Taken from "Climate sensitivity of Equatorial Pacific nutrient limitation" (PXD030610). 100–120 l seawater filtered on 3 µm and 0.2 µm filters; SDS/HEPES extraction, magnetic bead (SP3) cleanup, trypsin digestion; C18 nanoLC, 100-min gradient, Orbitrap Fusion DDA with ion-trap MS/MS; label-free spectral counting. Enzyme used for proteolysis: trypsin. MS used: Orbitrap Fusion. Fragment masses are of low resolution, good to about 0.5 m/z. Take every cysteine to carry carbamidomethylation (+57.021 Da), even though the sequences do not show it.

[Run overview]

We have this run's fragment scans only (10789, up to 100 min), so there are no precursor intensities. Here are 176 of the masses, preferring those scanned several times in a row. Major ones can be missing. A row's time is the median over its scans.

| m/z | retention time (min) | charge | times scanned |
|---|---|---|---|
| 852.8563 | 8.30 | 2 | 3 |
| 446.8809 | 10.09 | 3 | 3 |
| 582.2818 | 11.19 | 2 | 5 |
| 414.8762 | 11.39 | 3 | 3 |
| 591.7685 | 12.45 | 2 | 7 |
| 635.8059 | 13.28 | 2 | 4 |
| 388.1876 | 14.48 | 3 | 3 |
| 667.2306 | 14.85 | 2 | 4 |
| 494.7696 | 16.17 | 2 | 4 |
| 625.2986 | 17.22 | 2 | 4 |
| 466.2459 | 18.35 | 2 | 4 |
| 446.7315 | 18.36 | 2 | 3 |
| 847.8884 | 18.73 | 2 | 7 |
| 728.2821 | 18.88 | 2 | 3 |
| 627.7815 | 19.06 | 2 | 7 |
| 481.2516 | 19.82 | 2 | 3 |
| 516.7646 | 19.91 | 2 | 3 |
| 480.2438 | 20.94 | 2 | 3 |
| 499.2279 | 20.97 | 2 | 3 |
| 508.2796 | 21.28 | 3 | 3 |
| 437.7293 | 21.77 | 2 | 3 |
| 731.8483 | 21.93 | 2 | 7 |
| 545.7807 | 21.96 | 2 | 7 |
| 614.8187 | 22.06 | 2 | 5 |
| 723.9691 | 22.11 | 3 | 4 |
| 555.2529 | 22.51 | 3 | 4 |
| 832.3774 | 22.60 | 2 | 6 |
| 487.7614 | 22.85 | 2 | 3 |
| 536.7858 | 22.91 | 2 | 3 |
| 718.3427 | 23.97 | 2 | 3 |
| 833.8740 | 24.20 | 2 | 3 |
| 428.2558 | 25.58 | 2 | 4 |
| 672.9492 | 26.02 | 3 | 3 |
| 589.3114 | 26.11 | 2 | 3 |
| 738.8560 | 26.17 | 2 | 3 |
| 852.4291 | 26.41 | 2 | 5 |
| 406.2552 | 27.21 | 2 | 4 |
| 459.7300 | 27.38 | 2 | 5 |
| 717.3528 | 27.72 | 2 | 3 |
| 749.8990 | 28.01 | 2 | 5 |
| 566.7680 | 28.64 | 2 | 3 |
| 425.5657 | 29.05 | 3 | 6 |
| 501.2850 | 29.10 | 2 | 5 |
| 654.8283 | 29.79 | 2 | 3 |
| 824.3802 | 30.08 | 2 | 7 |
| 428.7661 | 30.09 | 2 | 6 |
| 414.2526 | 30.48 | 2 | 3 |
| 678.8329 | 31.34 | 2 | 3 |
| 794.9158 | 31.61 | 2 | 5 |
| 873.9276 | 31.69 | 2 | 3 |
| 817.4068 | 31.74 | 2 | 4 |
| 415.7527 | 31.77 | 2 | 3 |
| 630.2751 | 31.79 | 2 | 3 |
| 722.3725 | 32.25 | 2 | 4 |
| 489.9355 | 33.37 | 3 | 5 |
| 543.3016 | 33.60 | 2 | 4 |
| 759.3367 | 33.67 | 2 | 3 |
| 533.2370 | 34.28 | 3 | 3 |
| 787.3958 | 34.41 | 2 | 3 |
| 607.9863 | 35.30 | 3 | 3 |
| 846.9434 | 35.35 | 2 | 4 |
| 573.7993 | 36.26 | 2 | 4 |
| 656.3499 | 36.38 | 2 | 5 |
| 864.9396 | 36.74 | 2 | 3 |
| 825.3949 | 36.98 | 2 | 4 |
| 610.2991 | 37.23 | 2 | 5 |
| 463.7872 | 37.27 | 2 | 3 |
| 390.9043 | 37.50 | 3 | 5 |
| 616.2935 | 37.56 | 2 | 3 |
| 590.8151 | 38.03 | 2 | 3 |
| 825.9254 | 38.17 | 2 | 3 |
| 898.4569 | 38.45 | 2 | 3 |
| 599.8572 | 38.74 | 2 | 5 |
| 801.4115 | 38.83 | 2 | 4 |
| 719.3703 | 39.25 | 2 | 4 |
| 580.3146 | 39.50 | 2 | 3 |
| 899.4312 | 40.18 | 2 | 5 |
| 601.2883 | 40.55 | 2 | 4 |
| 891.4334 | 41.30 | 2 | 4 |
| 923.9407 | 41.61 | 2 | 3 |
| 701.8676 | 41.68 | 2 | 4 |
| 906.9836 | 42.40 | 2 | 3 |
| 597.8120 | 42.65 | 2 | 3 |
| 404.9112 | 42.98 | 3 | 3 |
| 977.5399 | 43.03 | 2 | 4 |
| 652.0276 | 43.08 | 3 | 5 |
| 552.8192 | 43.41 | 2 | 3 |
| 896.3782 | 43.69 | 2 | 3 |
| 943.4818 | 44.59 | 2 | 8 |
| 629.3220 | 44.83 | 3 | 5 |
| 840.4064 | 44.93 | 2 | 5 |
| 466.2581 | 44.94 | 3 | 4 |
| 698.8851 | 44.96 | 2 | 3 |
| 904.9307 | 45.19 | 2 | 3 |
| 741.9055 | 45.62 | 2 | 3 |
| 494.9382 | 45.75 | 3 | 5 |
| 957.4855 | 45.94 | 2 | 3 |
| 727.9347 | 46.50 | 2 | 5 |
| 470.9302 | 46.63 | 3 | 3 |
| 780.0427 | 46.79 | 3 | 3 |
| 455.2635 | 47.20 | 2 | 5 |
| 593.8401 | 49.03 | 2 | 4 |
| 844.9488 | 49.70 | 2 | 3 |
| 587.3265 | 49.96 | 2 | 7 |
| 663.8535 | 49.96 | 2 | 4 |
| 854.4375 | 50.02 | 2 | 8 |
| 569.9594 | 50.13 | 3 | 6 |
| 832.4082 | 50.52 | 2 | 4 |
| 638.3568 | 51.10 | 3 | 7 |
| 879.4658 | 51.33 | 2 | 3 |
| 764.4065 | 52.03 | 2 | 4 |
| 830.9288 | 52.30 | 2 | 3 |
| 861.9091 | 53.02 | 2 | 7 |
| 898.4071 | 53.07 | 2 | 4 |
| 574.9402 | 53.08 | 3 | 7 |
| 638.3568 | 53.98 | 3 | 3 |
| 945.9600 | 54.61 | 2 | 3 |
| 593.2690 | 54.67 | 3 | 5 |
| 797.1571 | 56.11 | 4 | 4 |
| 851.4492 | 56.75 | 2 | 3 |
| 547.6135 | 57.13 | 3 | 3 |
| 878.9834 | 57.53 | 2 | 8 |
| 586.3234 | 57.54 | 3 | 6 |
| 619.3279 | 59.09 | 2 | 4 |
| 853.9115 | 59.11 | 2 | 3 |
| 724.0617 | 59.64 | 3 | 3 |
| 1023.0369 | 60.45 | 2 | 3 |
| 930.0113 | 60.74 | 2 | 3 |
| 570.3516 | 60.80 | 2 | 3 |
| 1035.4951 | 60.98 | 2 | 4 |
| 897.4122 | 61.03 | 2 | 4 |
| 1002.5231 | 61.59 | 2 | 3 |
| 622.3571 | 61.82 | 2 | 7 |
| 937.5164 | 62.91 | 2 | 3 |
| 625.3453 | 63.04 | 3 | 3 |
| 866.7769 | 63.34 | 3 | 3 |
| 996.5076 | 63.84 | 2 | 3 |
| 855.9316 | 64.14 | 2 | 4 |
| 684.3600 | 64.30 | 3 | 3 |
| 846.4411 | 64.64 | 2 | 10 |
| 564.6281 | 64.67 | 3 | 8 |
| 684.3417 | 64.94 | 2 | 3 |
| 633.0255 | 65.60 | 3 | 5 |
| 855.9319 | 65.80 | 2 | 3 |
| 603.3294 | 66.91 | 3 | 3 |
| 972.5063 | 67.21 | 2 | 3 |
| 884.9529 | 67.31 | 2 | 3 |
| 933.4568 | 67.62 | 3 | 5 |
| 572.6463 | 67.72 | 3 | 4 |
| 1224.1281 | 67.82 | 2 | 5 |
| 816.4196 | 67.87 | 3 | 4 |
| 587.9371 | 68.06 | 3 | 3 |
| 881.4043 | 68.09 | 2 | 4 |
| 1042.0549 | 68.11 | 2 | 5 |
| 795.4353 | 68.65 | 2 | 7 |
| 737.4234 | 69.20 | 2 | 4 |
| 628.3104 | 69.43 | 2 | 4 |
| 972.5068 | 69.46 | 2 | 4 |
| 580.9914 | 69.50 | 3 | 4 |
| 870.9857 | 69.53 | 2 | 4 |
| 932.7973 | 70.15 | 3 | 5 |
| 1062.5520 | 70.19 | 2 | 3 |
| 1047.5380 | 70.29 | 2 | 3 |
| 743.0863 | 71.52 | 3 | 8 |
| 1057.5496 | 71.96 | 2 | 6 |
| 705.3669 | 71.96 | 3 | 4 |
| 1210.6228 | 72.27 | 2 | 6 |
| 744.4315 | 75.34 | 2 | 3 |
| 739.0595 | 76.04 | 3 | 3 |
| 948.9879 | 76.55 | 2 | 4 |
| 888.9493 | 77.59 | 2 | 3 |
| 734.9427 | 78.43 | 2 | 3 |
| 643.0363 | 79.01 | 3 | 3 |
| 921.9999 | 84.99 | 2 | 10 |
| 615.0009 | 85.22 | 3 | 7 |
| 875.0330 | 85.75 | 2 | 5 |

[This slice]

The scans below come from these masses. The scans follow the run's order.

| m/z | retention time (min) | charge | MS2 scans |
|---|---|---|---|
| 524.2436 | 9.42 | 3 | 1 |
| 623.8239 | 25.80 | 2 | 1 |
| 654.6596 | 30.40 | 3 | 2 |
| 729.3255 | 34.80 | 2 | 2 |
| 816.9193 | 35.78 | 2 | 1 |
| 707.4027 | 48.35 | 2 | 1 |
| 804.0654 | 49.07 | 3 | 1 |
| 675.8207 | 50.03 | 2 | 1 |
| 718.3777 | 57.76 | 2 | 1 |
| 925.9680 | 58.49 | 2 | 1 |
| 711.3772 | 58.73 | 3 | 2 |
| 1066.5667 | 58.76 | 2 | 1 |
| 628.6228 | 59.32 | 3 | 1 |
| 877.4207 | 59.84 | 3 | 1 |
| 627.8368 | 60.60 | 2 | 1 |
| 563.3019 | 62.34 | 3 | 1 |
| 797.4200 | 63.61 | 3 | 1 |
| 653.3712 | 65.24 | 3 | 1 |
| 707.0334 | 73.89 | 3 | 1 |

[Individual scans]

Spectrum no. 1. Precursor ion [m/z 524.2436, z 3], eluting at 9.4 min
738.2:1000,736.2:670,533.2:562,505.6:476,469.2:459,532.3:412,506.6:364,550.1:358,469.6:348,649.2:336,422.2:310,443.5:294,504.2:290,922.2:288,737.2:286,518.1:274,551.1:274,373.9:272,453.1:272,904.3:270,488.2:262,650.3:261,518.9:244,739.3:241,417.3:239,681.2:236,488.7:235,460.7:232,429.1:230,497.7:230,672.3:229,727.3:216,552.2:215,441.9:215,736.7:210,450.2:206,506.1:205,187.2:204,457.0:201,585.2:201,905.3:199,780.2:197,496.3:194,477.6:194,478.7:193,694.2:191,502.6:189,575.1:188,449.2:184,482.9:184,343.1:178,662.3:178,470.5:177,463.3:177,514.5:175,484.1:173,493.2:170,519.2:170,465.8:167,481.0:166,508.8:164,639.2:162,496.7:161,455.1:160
Interpreted peaks:
y3	422.2
y4	550.1
y5	649.2
y6	736.2
y7^2+	417.3
b4	481.0
b6	681.2
b7	738.2
b9	922.2
b11^2+	575.1
b9-18	904.3
b7 M+1	739.3
b9-18 M+1	905.3
Best candidate: VDEHAEGPSVQM[+15.9949]QK, 99%

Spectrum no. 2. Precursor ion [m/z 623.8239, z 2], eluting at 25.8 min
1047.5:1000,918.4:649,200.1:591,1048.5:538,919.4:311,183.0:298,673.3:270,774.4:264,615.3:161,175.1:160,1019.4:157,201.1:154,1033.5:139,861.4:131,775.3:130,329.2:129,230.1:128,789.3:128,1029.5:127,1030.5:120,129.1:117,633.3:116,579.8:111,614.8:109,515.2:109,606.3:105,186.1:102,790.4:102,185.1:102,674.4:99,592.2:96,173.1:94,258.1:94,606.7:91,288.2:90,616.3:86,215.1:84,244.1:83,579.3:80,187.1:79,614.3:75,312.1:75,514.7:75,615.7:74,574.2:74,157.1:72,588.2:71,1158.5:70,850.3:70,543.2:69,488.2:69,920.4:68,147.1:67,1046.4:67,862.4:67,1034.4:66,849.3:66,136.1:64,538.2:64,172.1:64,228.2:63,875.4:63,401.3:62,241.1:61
Interpreted peaks:
y1	175.1
y2	288.2
y3	401.3
y4	515.2
y5	616.3
y6	673.3
y7	774.4
y8	861.4
y9	918.4
y10	1047.5
y11^2+	588.2
b2	200.1
b3	329.2
b6	574.2
y1-18	157.1
y10-18	1029.5
y11-17	1158.5
y11-18^2+	579.3
b2-17	183.0
b3-17	312.1
b7-17	614.3
a2	172.1
prec-18^2+	614.8
y6 M+1	674.4
y7 M+1	775.3
y8 M+1	862.4
y9 M+1	919.4
y10 M+1	1048.5
Best candidate: AQEGSTGTNLLR, 99%

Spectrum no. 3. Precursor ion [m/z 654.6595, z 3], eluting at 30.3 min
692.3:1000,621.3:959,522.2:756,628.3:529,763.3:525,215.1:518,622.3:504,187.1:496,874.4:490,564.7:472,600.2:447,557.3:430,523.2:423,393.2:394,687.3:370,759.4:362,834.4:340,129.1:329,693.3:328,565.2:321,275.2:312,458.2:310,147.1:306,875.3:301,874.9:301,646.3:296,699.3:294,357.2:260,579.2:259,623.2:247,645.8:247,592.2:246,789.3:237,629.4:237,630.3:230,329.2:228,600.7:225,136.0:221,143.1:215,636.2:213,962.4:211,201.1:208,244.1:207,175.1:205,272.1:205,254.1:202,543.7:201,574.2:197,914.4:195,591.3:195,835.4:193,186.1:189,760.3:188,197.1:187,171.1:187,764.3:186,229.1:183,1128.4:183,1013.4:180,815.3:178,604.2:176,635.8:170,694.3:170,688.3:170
Interpreted peaks:
y1	175.1
y3	393.2
y4	522.2
y5	621.3
y6	692.3
y7	763.3
y8	834.4
y15^2+	789.3
y17^2+	874.4
b2	215.1
b3	272.1
b10	1013.4
b11	1128.4
b11^2+	564.7
b12^2+	600.2
b13^2+	636.2
y5-17	604.2
b3-18	254.1
b12-18^2+	591.3
a2	187.1
a3	244.1
a4	357.2
b2-18 or y3^2+	197.1
y5 M+1	622.3
y6 M+1	693.3
y7 M+1	764.3
y8 M+1	835.4
Best candidate: LTGLGQKDEADAAAVEAM[+15.9949]R, 99%

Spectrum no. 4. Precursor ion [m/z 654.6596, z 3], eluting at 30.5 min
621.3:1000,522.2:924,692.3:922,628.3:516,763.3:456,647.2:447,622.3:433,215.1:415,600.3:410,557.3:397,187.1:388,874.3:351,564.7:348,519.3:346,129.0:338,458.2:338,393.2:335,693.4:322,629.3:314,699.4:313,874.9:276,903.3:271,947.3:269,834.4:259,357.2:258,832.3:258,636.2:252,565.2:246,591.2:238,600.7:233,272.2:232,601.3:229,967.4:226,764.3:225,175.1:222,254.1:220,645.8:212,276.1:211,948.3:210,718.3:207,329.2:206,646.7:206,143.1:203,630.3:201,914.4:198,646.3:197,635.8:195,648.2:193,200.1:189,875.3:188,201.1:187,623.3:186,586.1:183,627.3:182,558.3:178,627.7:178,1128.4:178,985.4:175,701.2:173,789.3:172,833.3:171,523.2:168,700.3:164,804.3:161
The same precursor as scan 3 and at about the same time. Recurring here: scan 3's y3, y4, y5, y6, y7, y8, y15^2+ and y17^2+.
Interpreted peaks:
y1	175.1
y3	393.2
y4	522.2
y5	621.3
y6	692.3
y7	763.3
y8	834.4
y15^2+	789.3
y17^2+	874.3
b2	215.1
b3	272.2
b11	1128.4
b11^2+	564.7
b12^2+	600.3
b13^2+	635.8
b3-18	254.1
a2	187.1
a4	357.2
y4 M+1	523.2
y5 M+1	622.3
y6 M+1	693.4
y7 M+1	764.3
Best candidate: LTGLGQKDEADAAAVEAM[+15.9949]R, 99%

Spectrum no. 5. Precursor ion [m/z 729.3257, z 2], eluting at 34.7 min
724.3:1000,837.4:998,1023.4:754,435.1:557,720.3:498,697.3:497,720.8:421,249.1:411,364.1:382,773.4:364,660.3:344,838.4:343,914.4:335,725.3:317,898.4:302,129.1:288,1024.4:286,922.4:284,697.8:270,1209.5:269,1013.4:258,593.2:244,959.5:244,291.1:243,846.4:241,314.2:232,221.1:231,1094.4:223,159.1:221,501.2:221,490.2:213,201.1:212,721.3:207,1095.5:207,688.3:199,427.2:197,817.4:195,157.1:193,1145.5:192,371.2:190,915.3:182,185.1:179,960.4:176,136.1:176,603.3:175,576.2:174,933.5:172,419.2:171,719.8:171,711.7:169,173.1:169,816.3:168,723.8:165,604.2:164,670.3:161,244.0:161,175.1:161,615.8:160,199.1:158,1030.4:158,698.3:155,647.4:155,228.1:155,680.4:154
Interpreted peaks:
y3	291.1
y5	419.2
y6	490.2
y8	724.3
y9	837.4
y10	1023.4
y11	1094.4
y12	1209.5
b2	249.1
b3	364.1
b4	435.1
y1-18	129.1
a2	221.1
a5	593.2
prec-18^2+	720.3
immonium W	159.1
y8 M+1	725.3
y9 M+1	838.4
y10 M+1	1024.4
Best candidate: M[+15.9949]TDAWLSM[+15.9949]AGAGSK, 99%

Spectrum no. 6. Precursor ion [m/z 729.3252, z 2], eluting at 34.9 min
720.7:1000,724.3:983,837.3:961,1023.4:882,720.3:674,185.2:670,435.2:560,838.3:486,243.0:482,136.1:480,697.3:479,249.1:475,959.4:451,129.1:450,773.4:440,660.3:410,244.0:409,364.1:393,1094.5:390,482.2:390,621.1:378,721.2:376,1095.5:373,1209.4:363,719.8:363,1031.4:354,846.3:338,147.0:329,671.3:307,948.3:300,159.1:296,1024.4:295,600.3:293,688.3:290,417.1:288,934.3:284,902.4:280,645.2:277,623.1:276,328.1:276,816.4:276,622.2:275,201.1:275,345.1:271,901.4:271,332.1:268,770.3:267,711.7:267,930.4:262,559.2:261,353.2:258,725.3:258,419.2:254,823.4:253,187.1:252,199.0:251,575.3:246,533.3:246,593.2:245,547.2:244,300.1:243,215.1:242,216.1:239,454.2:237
Same precursor as scan 5 and at about the same time. Shared peaks include that scan's b3, b4, y5, y8, y9, y10, y11 and y12.
Interpreted peaks:
y1	147.0
y5	419.2
y8	724.3
y9	837.3
y10	1023.4
y11	1094.5
y12	1209.4
b2	249.1
b3	364.1
b4	435.2
b5	621.1
y1-18	129.1
y4-17	345.1
b4-18	417.1
a5	593.2
prec-18^2+	720.3
immonium W	159.1
y8 M+1	725.3
y9 M+1	838.3
y10 M+1	1024.4
Best candidate: M[+15.9949]TDAWLSM[+15.9949]AGAGSK, 99%

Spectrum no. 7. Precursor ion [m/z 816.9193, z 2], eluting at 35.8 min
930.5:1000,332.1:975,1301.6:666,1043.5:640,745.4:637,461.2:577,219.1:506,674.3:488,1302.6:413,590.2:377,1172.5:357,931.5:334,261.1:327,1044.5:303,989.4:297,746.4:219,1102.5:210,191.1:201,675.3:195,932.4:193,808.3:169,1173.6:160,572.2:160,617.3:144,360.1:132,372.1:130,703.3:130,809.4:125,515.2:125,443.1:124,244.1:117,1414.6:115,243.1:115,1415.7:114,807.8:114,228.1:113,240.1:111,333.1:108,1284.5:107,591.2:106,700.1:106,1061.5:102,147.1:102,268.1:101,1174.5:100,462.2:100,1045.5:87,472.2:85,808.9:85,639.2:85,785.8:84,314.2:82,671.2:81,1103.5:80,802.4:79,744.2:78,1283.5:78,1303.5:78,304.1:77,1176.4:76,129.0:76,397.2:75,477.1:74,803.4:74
Interpreted peaks:
y1	147.1
y3	261.1
y4	360.1
y7	617.3
y8	674.3
y9	745.4
y11	930.5
y12	1043.5
y14	1301.6
y15	1414.6
b2	219.1
b3	332.1
b5	590.2
b6	703.3
y1-18	129.0
y3-18	243.1
y3-17	244.1
y14-18	1283.5
y14-17	1284.5
b3-18	314.2
b4-18	443.1
b5-18	572.2
a2	191.1
a3	304.1
y5 or b4	461.2
y13 or b12	1172.5
prec-18^2+	807.8
b5 M+1	591.2
y9 M+1	746.4
y11 M+1	931.5
y12 M+1	1044.5
y14 M+1	1302.6
y15 M+1	1415.7
Best candidate: M[+15.9949]AIEEINAAGGVTVGGK, 99%

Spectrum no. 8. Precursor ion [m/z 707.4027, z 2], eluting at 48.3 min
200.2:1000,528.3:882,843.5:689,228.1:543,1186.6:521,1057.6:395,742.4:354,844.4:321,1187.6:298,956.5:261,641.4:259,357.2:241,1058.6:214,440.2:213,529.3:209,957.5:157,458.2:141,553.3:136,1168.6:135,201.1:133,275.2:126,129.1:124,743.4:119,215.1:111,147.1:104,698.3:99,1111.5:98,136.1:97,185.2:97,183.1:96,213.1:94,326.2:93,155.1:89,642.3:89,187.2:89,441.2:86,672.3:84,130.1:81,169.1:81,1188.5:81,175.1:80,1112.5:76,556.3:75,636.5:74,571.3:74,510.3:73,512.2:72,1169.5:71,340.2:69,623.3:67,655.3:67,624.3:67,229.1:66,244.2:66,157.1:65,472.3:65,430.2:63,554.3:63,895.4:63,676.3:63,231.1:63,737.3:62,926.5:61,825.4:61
Interpreted peaks:
y1	147.1
y3	275.2
y6	528.3
y7	641.4
y8	742.4
y9	843.5
y10	956.5
y11	1057.6
y12	1186.6
b2	228.1
b3	357.2
b4	458.2
b5	571.3
b6	672.3
y1-18	129.1
y6-18	510.3
y7-18	623.3
y9-18	825.4
b3-17	340.2
b4-18	440.2
b5-18	553.3
b6-17	655.3
a2	200.2
a4	430.2
y12-18 or a12	1168.6
prec-18^2+	698.3
y6 M+1	529.3
y7 M+1	642.3
y8 M+1	743.4
y9 M+1	844.4
y10 M+1	957.5
y11 M+1	1058.6
y12 M+1	1187.6
Best candidate: NIETLTTLPGVGAK, 99%

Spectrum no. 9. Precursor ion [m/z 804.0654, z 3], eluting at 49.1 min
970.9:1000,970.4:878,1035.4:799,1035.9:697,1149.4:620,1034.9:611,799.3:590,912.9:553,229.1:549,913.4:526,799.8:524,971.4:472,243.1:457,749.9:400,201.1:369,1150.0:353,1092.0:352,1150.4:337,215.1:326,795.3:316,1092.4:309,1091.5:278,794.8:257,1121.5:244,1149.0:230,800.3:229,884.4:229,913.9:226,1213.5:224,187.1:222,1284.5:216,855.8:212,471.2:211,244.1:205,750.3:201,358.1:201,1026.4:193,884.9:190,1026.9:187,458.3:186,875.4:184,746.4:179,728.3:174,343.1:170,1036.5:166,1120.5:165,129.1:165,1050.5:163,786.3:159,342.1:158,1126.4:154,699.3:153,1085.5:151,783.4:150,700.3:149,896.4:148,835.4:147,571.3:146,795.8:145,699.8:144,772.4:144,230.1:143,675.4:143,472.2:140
Interpreted peaks:
y6	675.4
y7	746.4
y11	1126.4
y12	1213.5
y13	1284.5
y14^2+	699.3
y15^2+	749.9
y16^2+	799.3
y17^2+	855.8
y17^3+	571.3
y18^2+	884.9
y19^2+	912.9
y20^2+	970.9
y21^2+	1035.4
y22^2+	1092.0
y23^2+	1149.4
b2	229.1
b3	342.1
b4	471.2
y1-18	129.1
y4-17	458.3
b8-18	795.3
a2	201.1
y7-18 or y22^3+	728.3
Best candidate: IDIEDGGIVTIASHDGAAAEEAQK, 99%

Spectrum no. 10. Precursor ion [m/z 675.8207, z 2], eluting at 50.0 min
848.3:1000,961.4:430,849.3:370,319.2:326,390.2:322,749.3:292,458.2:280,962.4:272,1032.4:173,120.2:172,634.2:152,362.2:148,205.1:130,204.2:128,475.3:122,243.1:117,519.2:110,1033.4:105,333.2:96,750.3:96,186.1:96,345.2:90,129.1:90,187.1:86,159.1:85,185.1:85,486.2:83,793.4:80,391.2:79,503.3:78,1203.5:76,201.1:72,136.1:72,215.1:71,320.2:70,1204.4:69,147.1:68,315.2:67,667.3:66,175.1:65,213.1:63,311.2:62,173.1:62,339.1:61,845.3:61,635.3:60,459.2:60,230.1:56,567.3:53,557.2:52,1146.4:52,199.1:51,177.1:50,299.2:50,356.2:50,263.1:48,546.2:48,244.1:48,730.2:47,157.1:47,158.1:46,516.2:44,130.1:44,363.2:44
Interpreted peaks:
y1	147.1
y2	204.2
y3	333.2
y4	519.2
y5	634.2
y6	749.3
y7	848.3
y8	961.4
y9	1032.4
y10	1146.4
y11	1203.5
b2	205.1
b3	319.2
b4	390.2
b5	503.3
y1-18	129.1
y2-18	186.1
y3-18	315.2
b5-17	486.2
a2	177.1
a4	362.2
a5	475.3
immonium W	159.1
b4 M+1	391.2
y5 M+1	635.3
y6 M+1	750.3
y7 M+1	849.3
y8 M+1	962.4
y9 M+1	1033.4
Best candidate: FGNAIVDDWEGK, 99%

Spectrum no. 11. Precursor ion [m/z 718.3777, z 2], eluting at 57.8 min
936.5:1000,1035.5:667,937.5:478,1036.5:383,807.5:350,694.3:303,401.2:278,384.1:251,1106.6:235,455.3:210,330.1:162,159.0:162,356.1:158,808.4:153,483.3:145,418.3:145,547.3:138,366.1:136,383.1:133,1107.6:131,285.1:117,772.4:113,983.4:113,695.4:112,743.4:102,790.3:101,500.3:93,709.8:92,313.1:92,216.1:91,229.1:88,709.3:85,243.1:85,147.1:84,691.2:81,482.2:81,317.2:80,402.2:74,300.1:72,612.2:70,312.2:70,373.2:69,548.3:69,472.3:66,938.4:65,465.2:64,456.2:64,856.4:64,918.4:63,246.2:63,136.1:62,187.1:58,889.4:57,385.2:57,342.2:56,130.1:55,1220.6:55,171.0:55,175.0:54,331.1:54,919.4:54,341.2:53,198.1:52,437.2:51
Interpreted peaks:
y1	147.1
y2	246.2
y3	317.2
y4	418.3
y5	547.3
y6	694.3
y7	807.5
y8	936.5
y9	1035.5
y10	1106.6
y11	1220.6
b2	159.0
b3	216.1
b4	330.1
b5	401.2
b6	500.3
b9	889.4
y1-17	130.1
y2-17	229.1
y3-17	300.1
y7-17	790.3
y8-18	918.4
b3-18	198.1
b4-18	312.2
b4-17	313.1
b5-18	383.1
b5-17	384.1
b6-18	482.2
b6-17	483.3
b7-17	612.2
a5	373.2
a6	472.3
prec-18^2+	709.3
b5-17 M+1	385.2
b5 M+1	402.2
y6 M+1	695.4
y7 M+1	808.4
y8 M+1	937.5
y9 M+1	1036.5
y10 M+1	1107.6
Best candidate: TGGNAVELFETAVK, 99%

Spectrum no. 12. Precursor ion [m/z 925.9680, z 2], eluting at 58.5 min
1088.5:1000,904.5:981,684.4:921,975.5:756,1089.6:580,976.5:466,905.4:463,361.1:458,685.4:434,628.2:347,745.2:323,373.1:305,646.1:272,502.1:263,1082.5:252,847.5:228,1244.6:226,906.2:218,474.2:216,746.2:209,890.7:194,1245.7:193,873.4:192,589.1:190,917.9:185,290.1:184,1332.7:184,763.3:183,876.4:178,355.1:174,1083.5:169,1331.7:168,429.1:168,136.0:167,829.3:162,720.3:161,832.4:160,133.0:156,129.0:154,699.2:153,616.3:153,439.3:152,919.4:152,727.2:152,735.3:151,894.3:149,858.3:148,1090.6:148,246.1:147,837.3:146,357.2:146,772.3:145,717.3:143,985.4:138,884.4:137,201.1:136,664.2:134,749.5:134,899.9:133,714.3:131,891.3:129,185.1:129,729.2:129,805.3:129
Interpreted peaks:
y2	246.1
y3	361.1
y4	474.2
y6	684.4
y7	847.5
y8	904.5
y9	975.5
y10	1088.5
y12	1244.6
y13	1331.7
b6	664.2
b7	763.3
b8	876.4
y1-18	129.0
b3-18	373.1
b4-18	502.1
b5-18	589.1
b6-18	646.1
b7-18	745.2
b8-18	858.3
a7	735.3
immonium Y	136.0
y6 M+1	685.4
y8 M+1	905.4
y9 M+1	976.5
y10 M+1	1089.6
y12 M+1	1245.7
Best candidate: ETCESGVLAGYPLIDVK, 75% / ETCESGVIAGYPLIDVK, 25%

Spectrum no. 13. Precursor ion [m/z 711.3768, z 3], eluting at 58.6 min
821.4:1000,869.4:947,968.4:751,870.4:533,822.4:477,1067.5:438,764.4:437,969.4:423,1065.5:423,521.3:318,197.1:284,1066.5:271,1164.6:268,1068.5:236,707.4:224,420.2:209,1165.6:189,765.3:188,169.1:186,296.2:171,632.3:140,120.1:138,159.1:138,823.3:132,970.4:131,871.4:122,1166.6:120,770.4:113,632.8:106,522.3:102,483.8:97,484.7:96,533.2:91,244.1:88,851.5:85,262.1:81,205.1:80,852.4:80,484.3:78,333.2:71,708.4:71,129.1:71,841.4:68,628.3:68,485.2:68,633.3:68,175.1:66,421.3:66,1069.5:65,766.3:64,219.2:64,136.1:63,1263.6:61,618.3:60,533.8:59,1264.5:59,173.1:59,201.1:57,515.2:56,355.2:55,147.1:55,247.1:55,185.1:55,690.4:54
Interpreted peaks:
y1	175.1
y2	262.1
y3	333.2
y4	420.2
y5	521.3
y6	707.4
y7	764.4
y8	821.4
y9	968.4
y10	1067.5
y12	1263.6
y12^2+	632.3
b3	355.2
b7	770.4
b8	869.4
b9^2+	483.8
b10	1065.5
b10^2+	533.2
b11	1164.6
y2-18	244.1
y6-17	690.4
b8-18	851.5
a8	841.4
immonium F	120.1
immonium W	159.1
y4 M+1	421.3
y5 M+1	522.3
y6 M+1	708.4
y7 M+1	765.3
y8 M+1	822.4
b8 M+1	870.4
y9 M+1	969.4
b10 M+1	1066.5
y10 M+1	1068.5
b11 M+1	1165.6
y12 M+1	1264.5
Best candidate: KLIDQDGVPVVFGGWTSASR, 99%

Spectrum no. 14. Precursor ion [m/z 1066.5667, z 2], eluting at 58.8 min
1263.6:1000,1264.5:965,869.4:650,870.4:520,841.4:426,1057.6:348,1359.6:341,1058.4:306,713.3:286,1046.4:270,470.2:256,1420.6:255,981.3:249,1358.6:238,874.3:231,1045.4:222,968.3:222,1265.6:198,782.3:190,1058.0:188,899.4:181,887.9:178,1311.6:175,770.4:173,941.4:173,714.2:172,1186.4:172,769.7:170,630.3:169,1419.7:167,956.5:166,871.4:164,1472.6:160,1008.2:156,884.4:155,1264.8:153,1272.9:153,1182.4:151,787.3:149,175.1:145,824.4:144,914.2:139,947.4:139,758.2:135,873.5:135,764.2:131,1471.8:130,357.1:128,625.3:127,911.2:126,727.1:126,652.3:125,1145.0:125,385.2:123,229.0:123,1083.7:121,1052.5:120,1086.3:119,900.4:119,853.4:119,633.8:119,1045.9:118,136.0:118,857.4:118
The same neutral mass as scan 13, in a different charge state and at about the same time. Recurring here: scan 13's b7, b8, y1, y7, y9 and y12.
Interpreted peaks:
y1	175.1
y7	764.2
y9	968.3
y12	1263.6
y14	1419.7
b4	470.2
b6	713.3
b7	770.4
b8	869.4
b12	1311.6
a8	841.4
prec-18^2+	1057.6
b6 M+1	714.2
y12 M+1	1264.5
Best candidate: KLIDQDGVPVVFGGWTSASR, 98%

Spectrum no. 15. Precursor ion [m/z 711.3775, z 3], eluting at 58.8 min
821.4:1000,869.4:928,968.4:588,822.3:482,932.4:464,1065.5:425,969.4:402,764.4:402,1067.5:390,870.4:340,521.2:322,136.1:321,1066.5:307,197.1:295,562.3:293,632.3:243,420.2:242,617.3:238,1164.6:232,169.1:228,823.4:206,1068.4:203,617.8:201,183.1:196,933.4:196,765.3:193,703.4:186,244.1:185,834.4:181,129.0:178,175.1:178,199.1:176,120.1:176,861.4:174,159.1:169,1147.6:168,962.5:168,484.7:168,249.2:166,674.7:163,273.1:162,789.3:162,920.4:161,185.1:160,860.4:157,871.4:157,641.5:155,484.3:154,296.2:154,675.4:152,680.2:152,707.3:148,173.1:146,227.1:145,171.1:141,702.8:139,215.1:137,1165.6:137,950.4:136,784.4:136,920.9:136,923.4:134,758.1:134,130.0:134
Same precursor as scan 13 and at about the same time. Shared peaks include scan 13's y4, y5, y6, y7, y8, y9, y10 and y12^2+.
Interpreted peaks:
y1	175.1
y4	420.2
y5	521.2
y6	707.3
y7	764.4
y8	821.4
y9	968.4
y9^2+	484.7
y10	1067.5
y12^2+	632.3
b8	869.4
b10	1065.5
b11	1164.6
y2-18	244.1
y9-18	950.4
immonium F	120.1
immonium W	159.1
y7 M+1	765.3
y8 M+1	822.3
b8 M+1	870.4
y9 M+1	969.4
b10 M+1	1066.5
y10 M+1	1068.4
b11 M+1	1165.6
Best candidate: KLIDQDGVPVVFGGWTSASR, 99%

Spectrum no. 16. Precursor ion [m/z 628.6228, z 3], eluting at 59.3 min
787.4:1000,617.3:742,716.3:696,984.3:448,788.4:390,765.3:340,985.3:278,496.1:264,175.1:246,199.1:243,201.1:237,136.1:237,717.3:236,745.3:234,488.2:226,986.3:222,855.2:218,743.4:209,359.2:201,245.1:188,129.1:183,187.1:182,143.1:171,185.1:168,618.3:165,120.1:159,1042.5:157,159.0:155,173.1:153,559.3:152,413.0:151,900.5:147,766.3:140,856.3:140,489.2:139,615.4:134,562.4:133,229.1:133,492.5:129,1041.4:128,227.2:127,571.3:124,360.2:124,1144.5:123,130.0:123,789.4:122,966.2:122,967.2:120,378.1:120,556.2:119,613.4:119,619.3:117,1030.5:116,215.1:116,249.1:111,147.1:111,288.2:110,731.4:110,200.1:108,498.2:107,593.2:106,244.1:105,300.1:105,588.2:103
Interpreted peaks:
y1	175.1
y2	288.2
y3	359.2
y4	488.2
y5	617.3
y6	716.3
y7	787.4
y8	900.5
y10	1144.5
b4	496.1
b5	593.2
b7	855.2
b8	984.3
immonium F	120.1
y5 M+1	618.3
y6 M+1	717.3
y7 M+1	788.4
b7 M+1	856.3
b8 M+1	985.3
Best candidate: M[+15.9949]SM[+15.9949]NPFDEIAVEEAIR, 99%

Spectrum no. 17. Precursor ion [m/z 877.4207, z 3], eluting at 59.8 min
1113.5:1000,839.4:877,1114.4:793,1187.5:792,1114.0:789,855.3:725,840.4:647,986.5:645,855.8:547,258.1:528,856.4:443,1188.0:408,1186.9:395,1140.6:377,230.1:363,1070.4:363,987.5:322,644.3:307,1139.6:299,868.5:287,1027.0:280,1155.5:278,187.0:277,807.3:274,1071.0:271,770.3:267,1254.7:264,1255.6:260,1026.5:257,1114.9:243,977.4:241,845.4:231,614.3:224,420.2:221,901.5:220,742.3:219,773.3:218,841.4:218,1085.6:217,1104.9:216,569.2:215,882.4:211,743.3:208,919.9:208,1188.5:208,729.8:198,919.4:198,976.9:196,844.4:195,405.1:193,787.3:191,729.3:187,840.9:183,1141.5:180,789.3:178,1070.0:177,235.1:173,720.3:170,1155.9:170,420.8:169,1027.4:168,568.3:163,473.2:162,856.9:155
Interpreted peaks:
y6	742.3
y7	839.4
y7^2+	420.2
y8	986.5
y9	1085.6
y13^2+	807.3
y14^2+	855.3
y15^2+	919.9
y16^2+	977.4
y17^2+	1027.0
y18^2+	1070.4
y19^2+	1113.5
y20^2+	1187.5
b2	258.1
b3	405.1
b10	1155.5
b13^2+	773.3
a2	230.1
y8 M+1	987.5
Best candidate: AWM[+15.9949]SSVDQPHENFVFPEEVLPR, 99%

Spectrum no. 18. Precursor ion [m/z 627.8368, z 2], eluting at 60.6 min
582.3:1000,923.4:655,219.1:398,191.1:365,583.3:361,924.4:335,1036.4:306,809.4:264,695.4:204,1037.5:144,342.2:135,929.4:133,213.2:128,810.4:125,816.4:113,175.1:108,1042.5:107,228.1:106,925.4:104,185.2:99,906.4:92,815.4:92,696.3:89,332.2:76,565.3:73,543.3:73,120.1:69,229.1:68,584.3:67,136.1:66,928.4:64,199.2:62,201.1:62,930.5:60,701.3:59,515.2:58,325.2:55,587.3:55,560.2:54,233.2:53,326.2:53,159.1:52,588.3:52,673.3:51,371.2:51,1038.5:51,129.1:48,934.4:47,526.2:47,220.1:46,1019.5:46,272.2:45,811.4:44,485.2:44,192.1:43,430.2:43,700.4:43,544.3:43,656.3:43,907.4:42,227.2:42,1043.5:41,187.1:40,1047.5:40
Interpreted peaks:
y1	175.1
y3	485.2
y4	582.3
y5	695.4
y6	809.4
y7	923.4
y8	1036.4
b2	219.1
b3	332.2
b5	560.2
b6	673.3
y4-17	565.3
y7-17	906.4
y8-17	1019.5
b2-18	201.1
b5-17	543.3
b6-17	656.3
a2	191.1
immonium F	120.1
immonium Y	136.1
y4 M+1	583.3
y5 M+1	696.3
y6 M+1	810.4
y7-17 M+1	907.4
y7 M+1	924.4
y8 M+1	1037.5
Best candidate: AFINNLPFYR, 99%

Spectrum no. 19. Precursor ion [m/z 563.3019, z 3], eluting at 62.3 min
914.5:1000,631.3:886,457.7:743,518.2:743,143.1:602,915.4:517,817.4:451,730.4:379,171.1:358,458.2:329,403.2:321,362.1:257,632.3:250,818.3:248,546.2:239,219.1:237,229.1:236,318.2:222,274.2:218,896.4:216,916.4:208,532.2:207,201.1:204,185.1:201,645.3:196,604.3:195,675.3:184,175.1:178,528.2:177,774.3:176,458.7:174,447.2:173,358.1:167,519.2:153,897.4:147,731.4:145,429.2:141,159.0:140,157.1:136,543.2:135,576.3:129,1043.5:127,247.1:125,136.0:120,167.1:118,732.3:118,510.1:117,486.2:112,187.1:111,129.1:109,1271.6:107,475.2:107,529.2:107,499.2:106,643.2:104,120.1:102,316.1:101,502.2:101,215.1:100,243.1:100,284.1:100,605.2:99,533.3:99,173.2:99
Interpreted peaks: none
Best candidate: unassigned

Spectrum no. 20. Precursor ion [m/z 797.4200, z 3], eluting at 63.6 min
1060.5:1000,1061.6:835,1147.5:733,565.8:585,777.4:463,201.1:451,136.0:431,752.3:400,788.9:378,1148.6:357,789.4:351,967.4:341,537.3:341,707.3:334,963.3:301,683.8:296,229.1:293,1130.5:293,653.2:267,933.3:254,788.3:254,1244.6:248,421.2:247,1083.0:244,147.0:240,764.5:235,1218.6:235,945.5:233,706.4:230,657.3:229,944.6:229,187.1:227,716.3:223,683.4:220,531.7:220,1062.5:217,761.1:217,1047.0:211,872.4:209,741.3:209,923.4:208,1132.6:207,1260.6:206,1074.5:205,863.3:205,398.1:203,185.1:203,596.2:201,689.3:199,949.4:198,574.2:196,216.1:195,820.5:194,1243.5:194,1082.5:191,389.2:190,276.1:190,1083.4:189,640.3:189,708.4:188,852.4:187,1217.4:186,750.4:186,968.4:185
Interpreted peaks:
y1	147.0
y2	276.1
y3	389.2
y6	706.4
y7	777.4
y9	963.3
y10	1060.5
y11	1147.5
y11^2+	574.2
y12	1260.6
b6	596.2
b7	653.2
b8	752.3
b10	967.4
b11^2+	565.8
b12	1243.5
y20-18^2+	1047.0
y21-18^2+	1082.5
b10-18	949.4
b11 or y11-17	1130.5
immonium Y	136.0
b10 M+1	968.4
y10 M+1	1061.6
y11 M+1	1148.6
Best candidate: AHASTQGVTNYLSPSVAGFLLEK, 99%

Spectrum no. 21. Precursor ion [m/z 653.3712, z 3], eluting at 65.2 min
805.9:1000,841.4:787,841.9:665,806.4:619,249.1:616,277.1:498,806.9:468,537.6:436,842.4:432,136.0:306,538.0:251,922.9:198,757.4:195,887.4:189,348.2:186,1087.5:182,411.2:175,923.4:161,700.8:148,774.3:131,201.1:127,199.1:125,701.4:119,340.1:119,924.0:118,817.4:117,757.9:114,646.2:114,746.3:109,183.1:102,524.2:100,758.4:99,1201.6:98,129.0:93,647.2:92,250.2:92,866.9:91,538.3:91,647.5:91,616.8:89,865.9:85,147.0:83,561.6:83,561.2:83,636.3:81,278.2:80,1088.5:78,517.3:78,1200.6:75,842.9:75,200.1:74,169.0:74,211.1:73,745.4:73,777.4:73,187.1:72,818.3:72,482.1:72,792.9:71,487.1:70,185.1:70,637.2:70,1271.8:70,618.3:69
Interpreted peaks:
y1	147.0
y5	517.3
y6	646.2
y7	774.3
y8	887.4
y10	1087.5
y11	1200.6
y12	1271.8
y12^2+	636.3
y13^2+	700.8
y14^2+	757.9
y15^2+	805.9
y15^3+	537.6
y16^2+	841.4
y16^3+	561.6
y17^2+	922.9
b2	277.1
b3	348.2
y1-18	129.0
y2-17	201.1
a2	249.1
prec-18^3+	647.5
immonium Y	136.0
y10 M+1	1088.5
Best candidate: IYAPLEALSIIKENANAK, 99%

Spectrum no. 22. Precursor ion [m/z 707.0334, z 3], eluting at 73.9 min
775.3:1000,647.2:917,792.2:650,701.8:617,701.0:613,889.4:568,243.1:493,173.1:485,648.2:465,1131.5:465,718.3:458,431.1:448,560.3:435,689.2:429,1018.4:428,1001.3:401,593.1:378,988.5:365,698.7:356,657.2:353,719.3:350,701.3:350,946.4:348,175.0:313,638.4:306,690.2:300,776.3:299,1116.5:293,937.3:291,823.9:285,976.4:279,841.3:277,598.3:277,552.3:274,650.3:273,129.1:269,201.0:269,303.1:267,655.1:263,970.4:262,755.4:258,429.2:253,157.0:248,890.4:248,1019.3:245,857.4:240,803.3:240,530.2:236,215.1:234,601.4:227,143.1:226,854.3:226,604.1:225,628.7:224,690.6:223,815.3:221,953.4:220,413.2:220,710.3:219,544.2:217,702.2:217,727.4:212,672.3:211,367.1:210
Interpreted peaks:
y1	175.0
y3	303.1
y4	431.1
y5	560.3
y6	647.2
y7	718.3
y8	775.3
y9	889.4
y10	1018.4
y11	1131.5
y18^2+	946.4
b2	157.0
b10	988.5
y4-18	413.2
b6-18	552.3
b9-18	857.4
b10-18	970.4
a2	129.1
a5	429.2
y14^2+ or b14^2+	701.8
b19^2+ or y18-18^2+	937.3
y6 M+1	648.2
y8 M+1	776.3
y9 M+1	890.4
y10 M+1	1019.3
Best candidate: GVATQIFSALLENGASEQGAR, 99%

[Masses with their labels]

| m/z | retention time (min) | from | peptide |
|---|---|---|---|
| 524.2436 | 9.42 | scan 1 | VDEHAEGPSVQM[+15.9949]QK |
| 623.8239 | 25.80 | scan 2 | AQEGSTGTNLLR |
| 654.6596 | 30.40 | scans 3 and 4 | LTGLGQKDEADAAAVEAM[+15.9949]R |
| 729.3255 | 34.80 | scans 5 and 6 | M[+15.9949]TDAWLSM[+15.9949]AGAGSK |
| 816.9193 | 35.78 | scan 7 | M[+15.9949]AIEEINAAGGVTVGGK |
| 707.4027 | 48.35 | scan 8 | NIETLTTLPGVGAK |
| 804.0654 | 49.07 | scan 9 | IDIEDGGIVTIASHDGAAAEEAQK |
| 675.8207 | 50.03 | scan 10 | FGNAIVDDWEGK |
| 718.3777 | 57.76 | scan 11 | TGGNAVELFETAVK |
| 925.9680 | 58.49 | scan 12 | ETCESGVLAGYPLIDVK (I or L uncertain) |
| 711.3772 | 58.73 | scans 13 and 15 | KLIDQDGVPVVFGGWTSASR |
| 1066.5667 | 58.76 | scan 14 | KLIDQDGVPVVFGGWTSASR |
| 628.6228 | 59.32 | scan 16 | M[+15.9949]SM[+15.9949]NPFDEIAVEEAIR |
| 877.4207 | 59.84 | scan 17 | AWM[+15.9949]SSVDQPHENFVFPEEVLPR |
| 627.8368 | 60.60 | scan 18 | AFINNLPFYR |
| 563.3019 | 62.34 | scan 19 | unlabelled |
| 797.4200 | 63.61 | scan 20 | AHASTQGVTNYLSPSVAGFLLEK |
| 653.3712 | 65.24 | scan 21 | IYAPLEALSIIKENANAK |
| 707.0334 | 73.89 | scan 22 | GVATQIFSALLENGASEQGAR |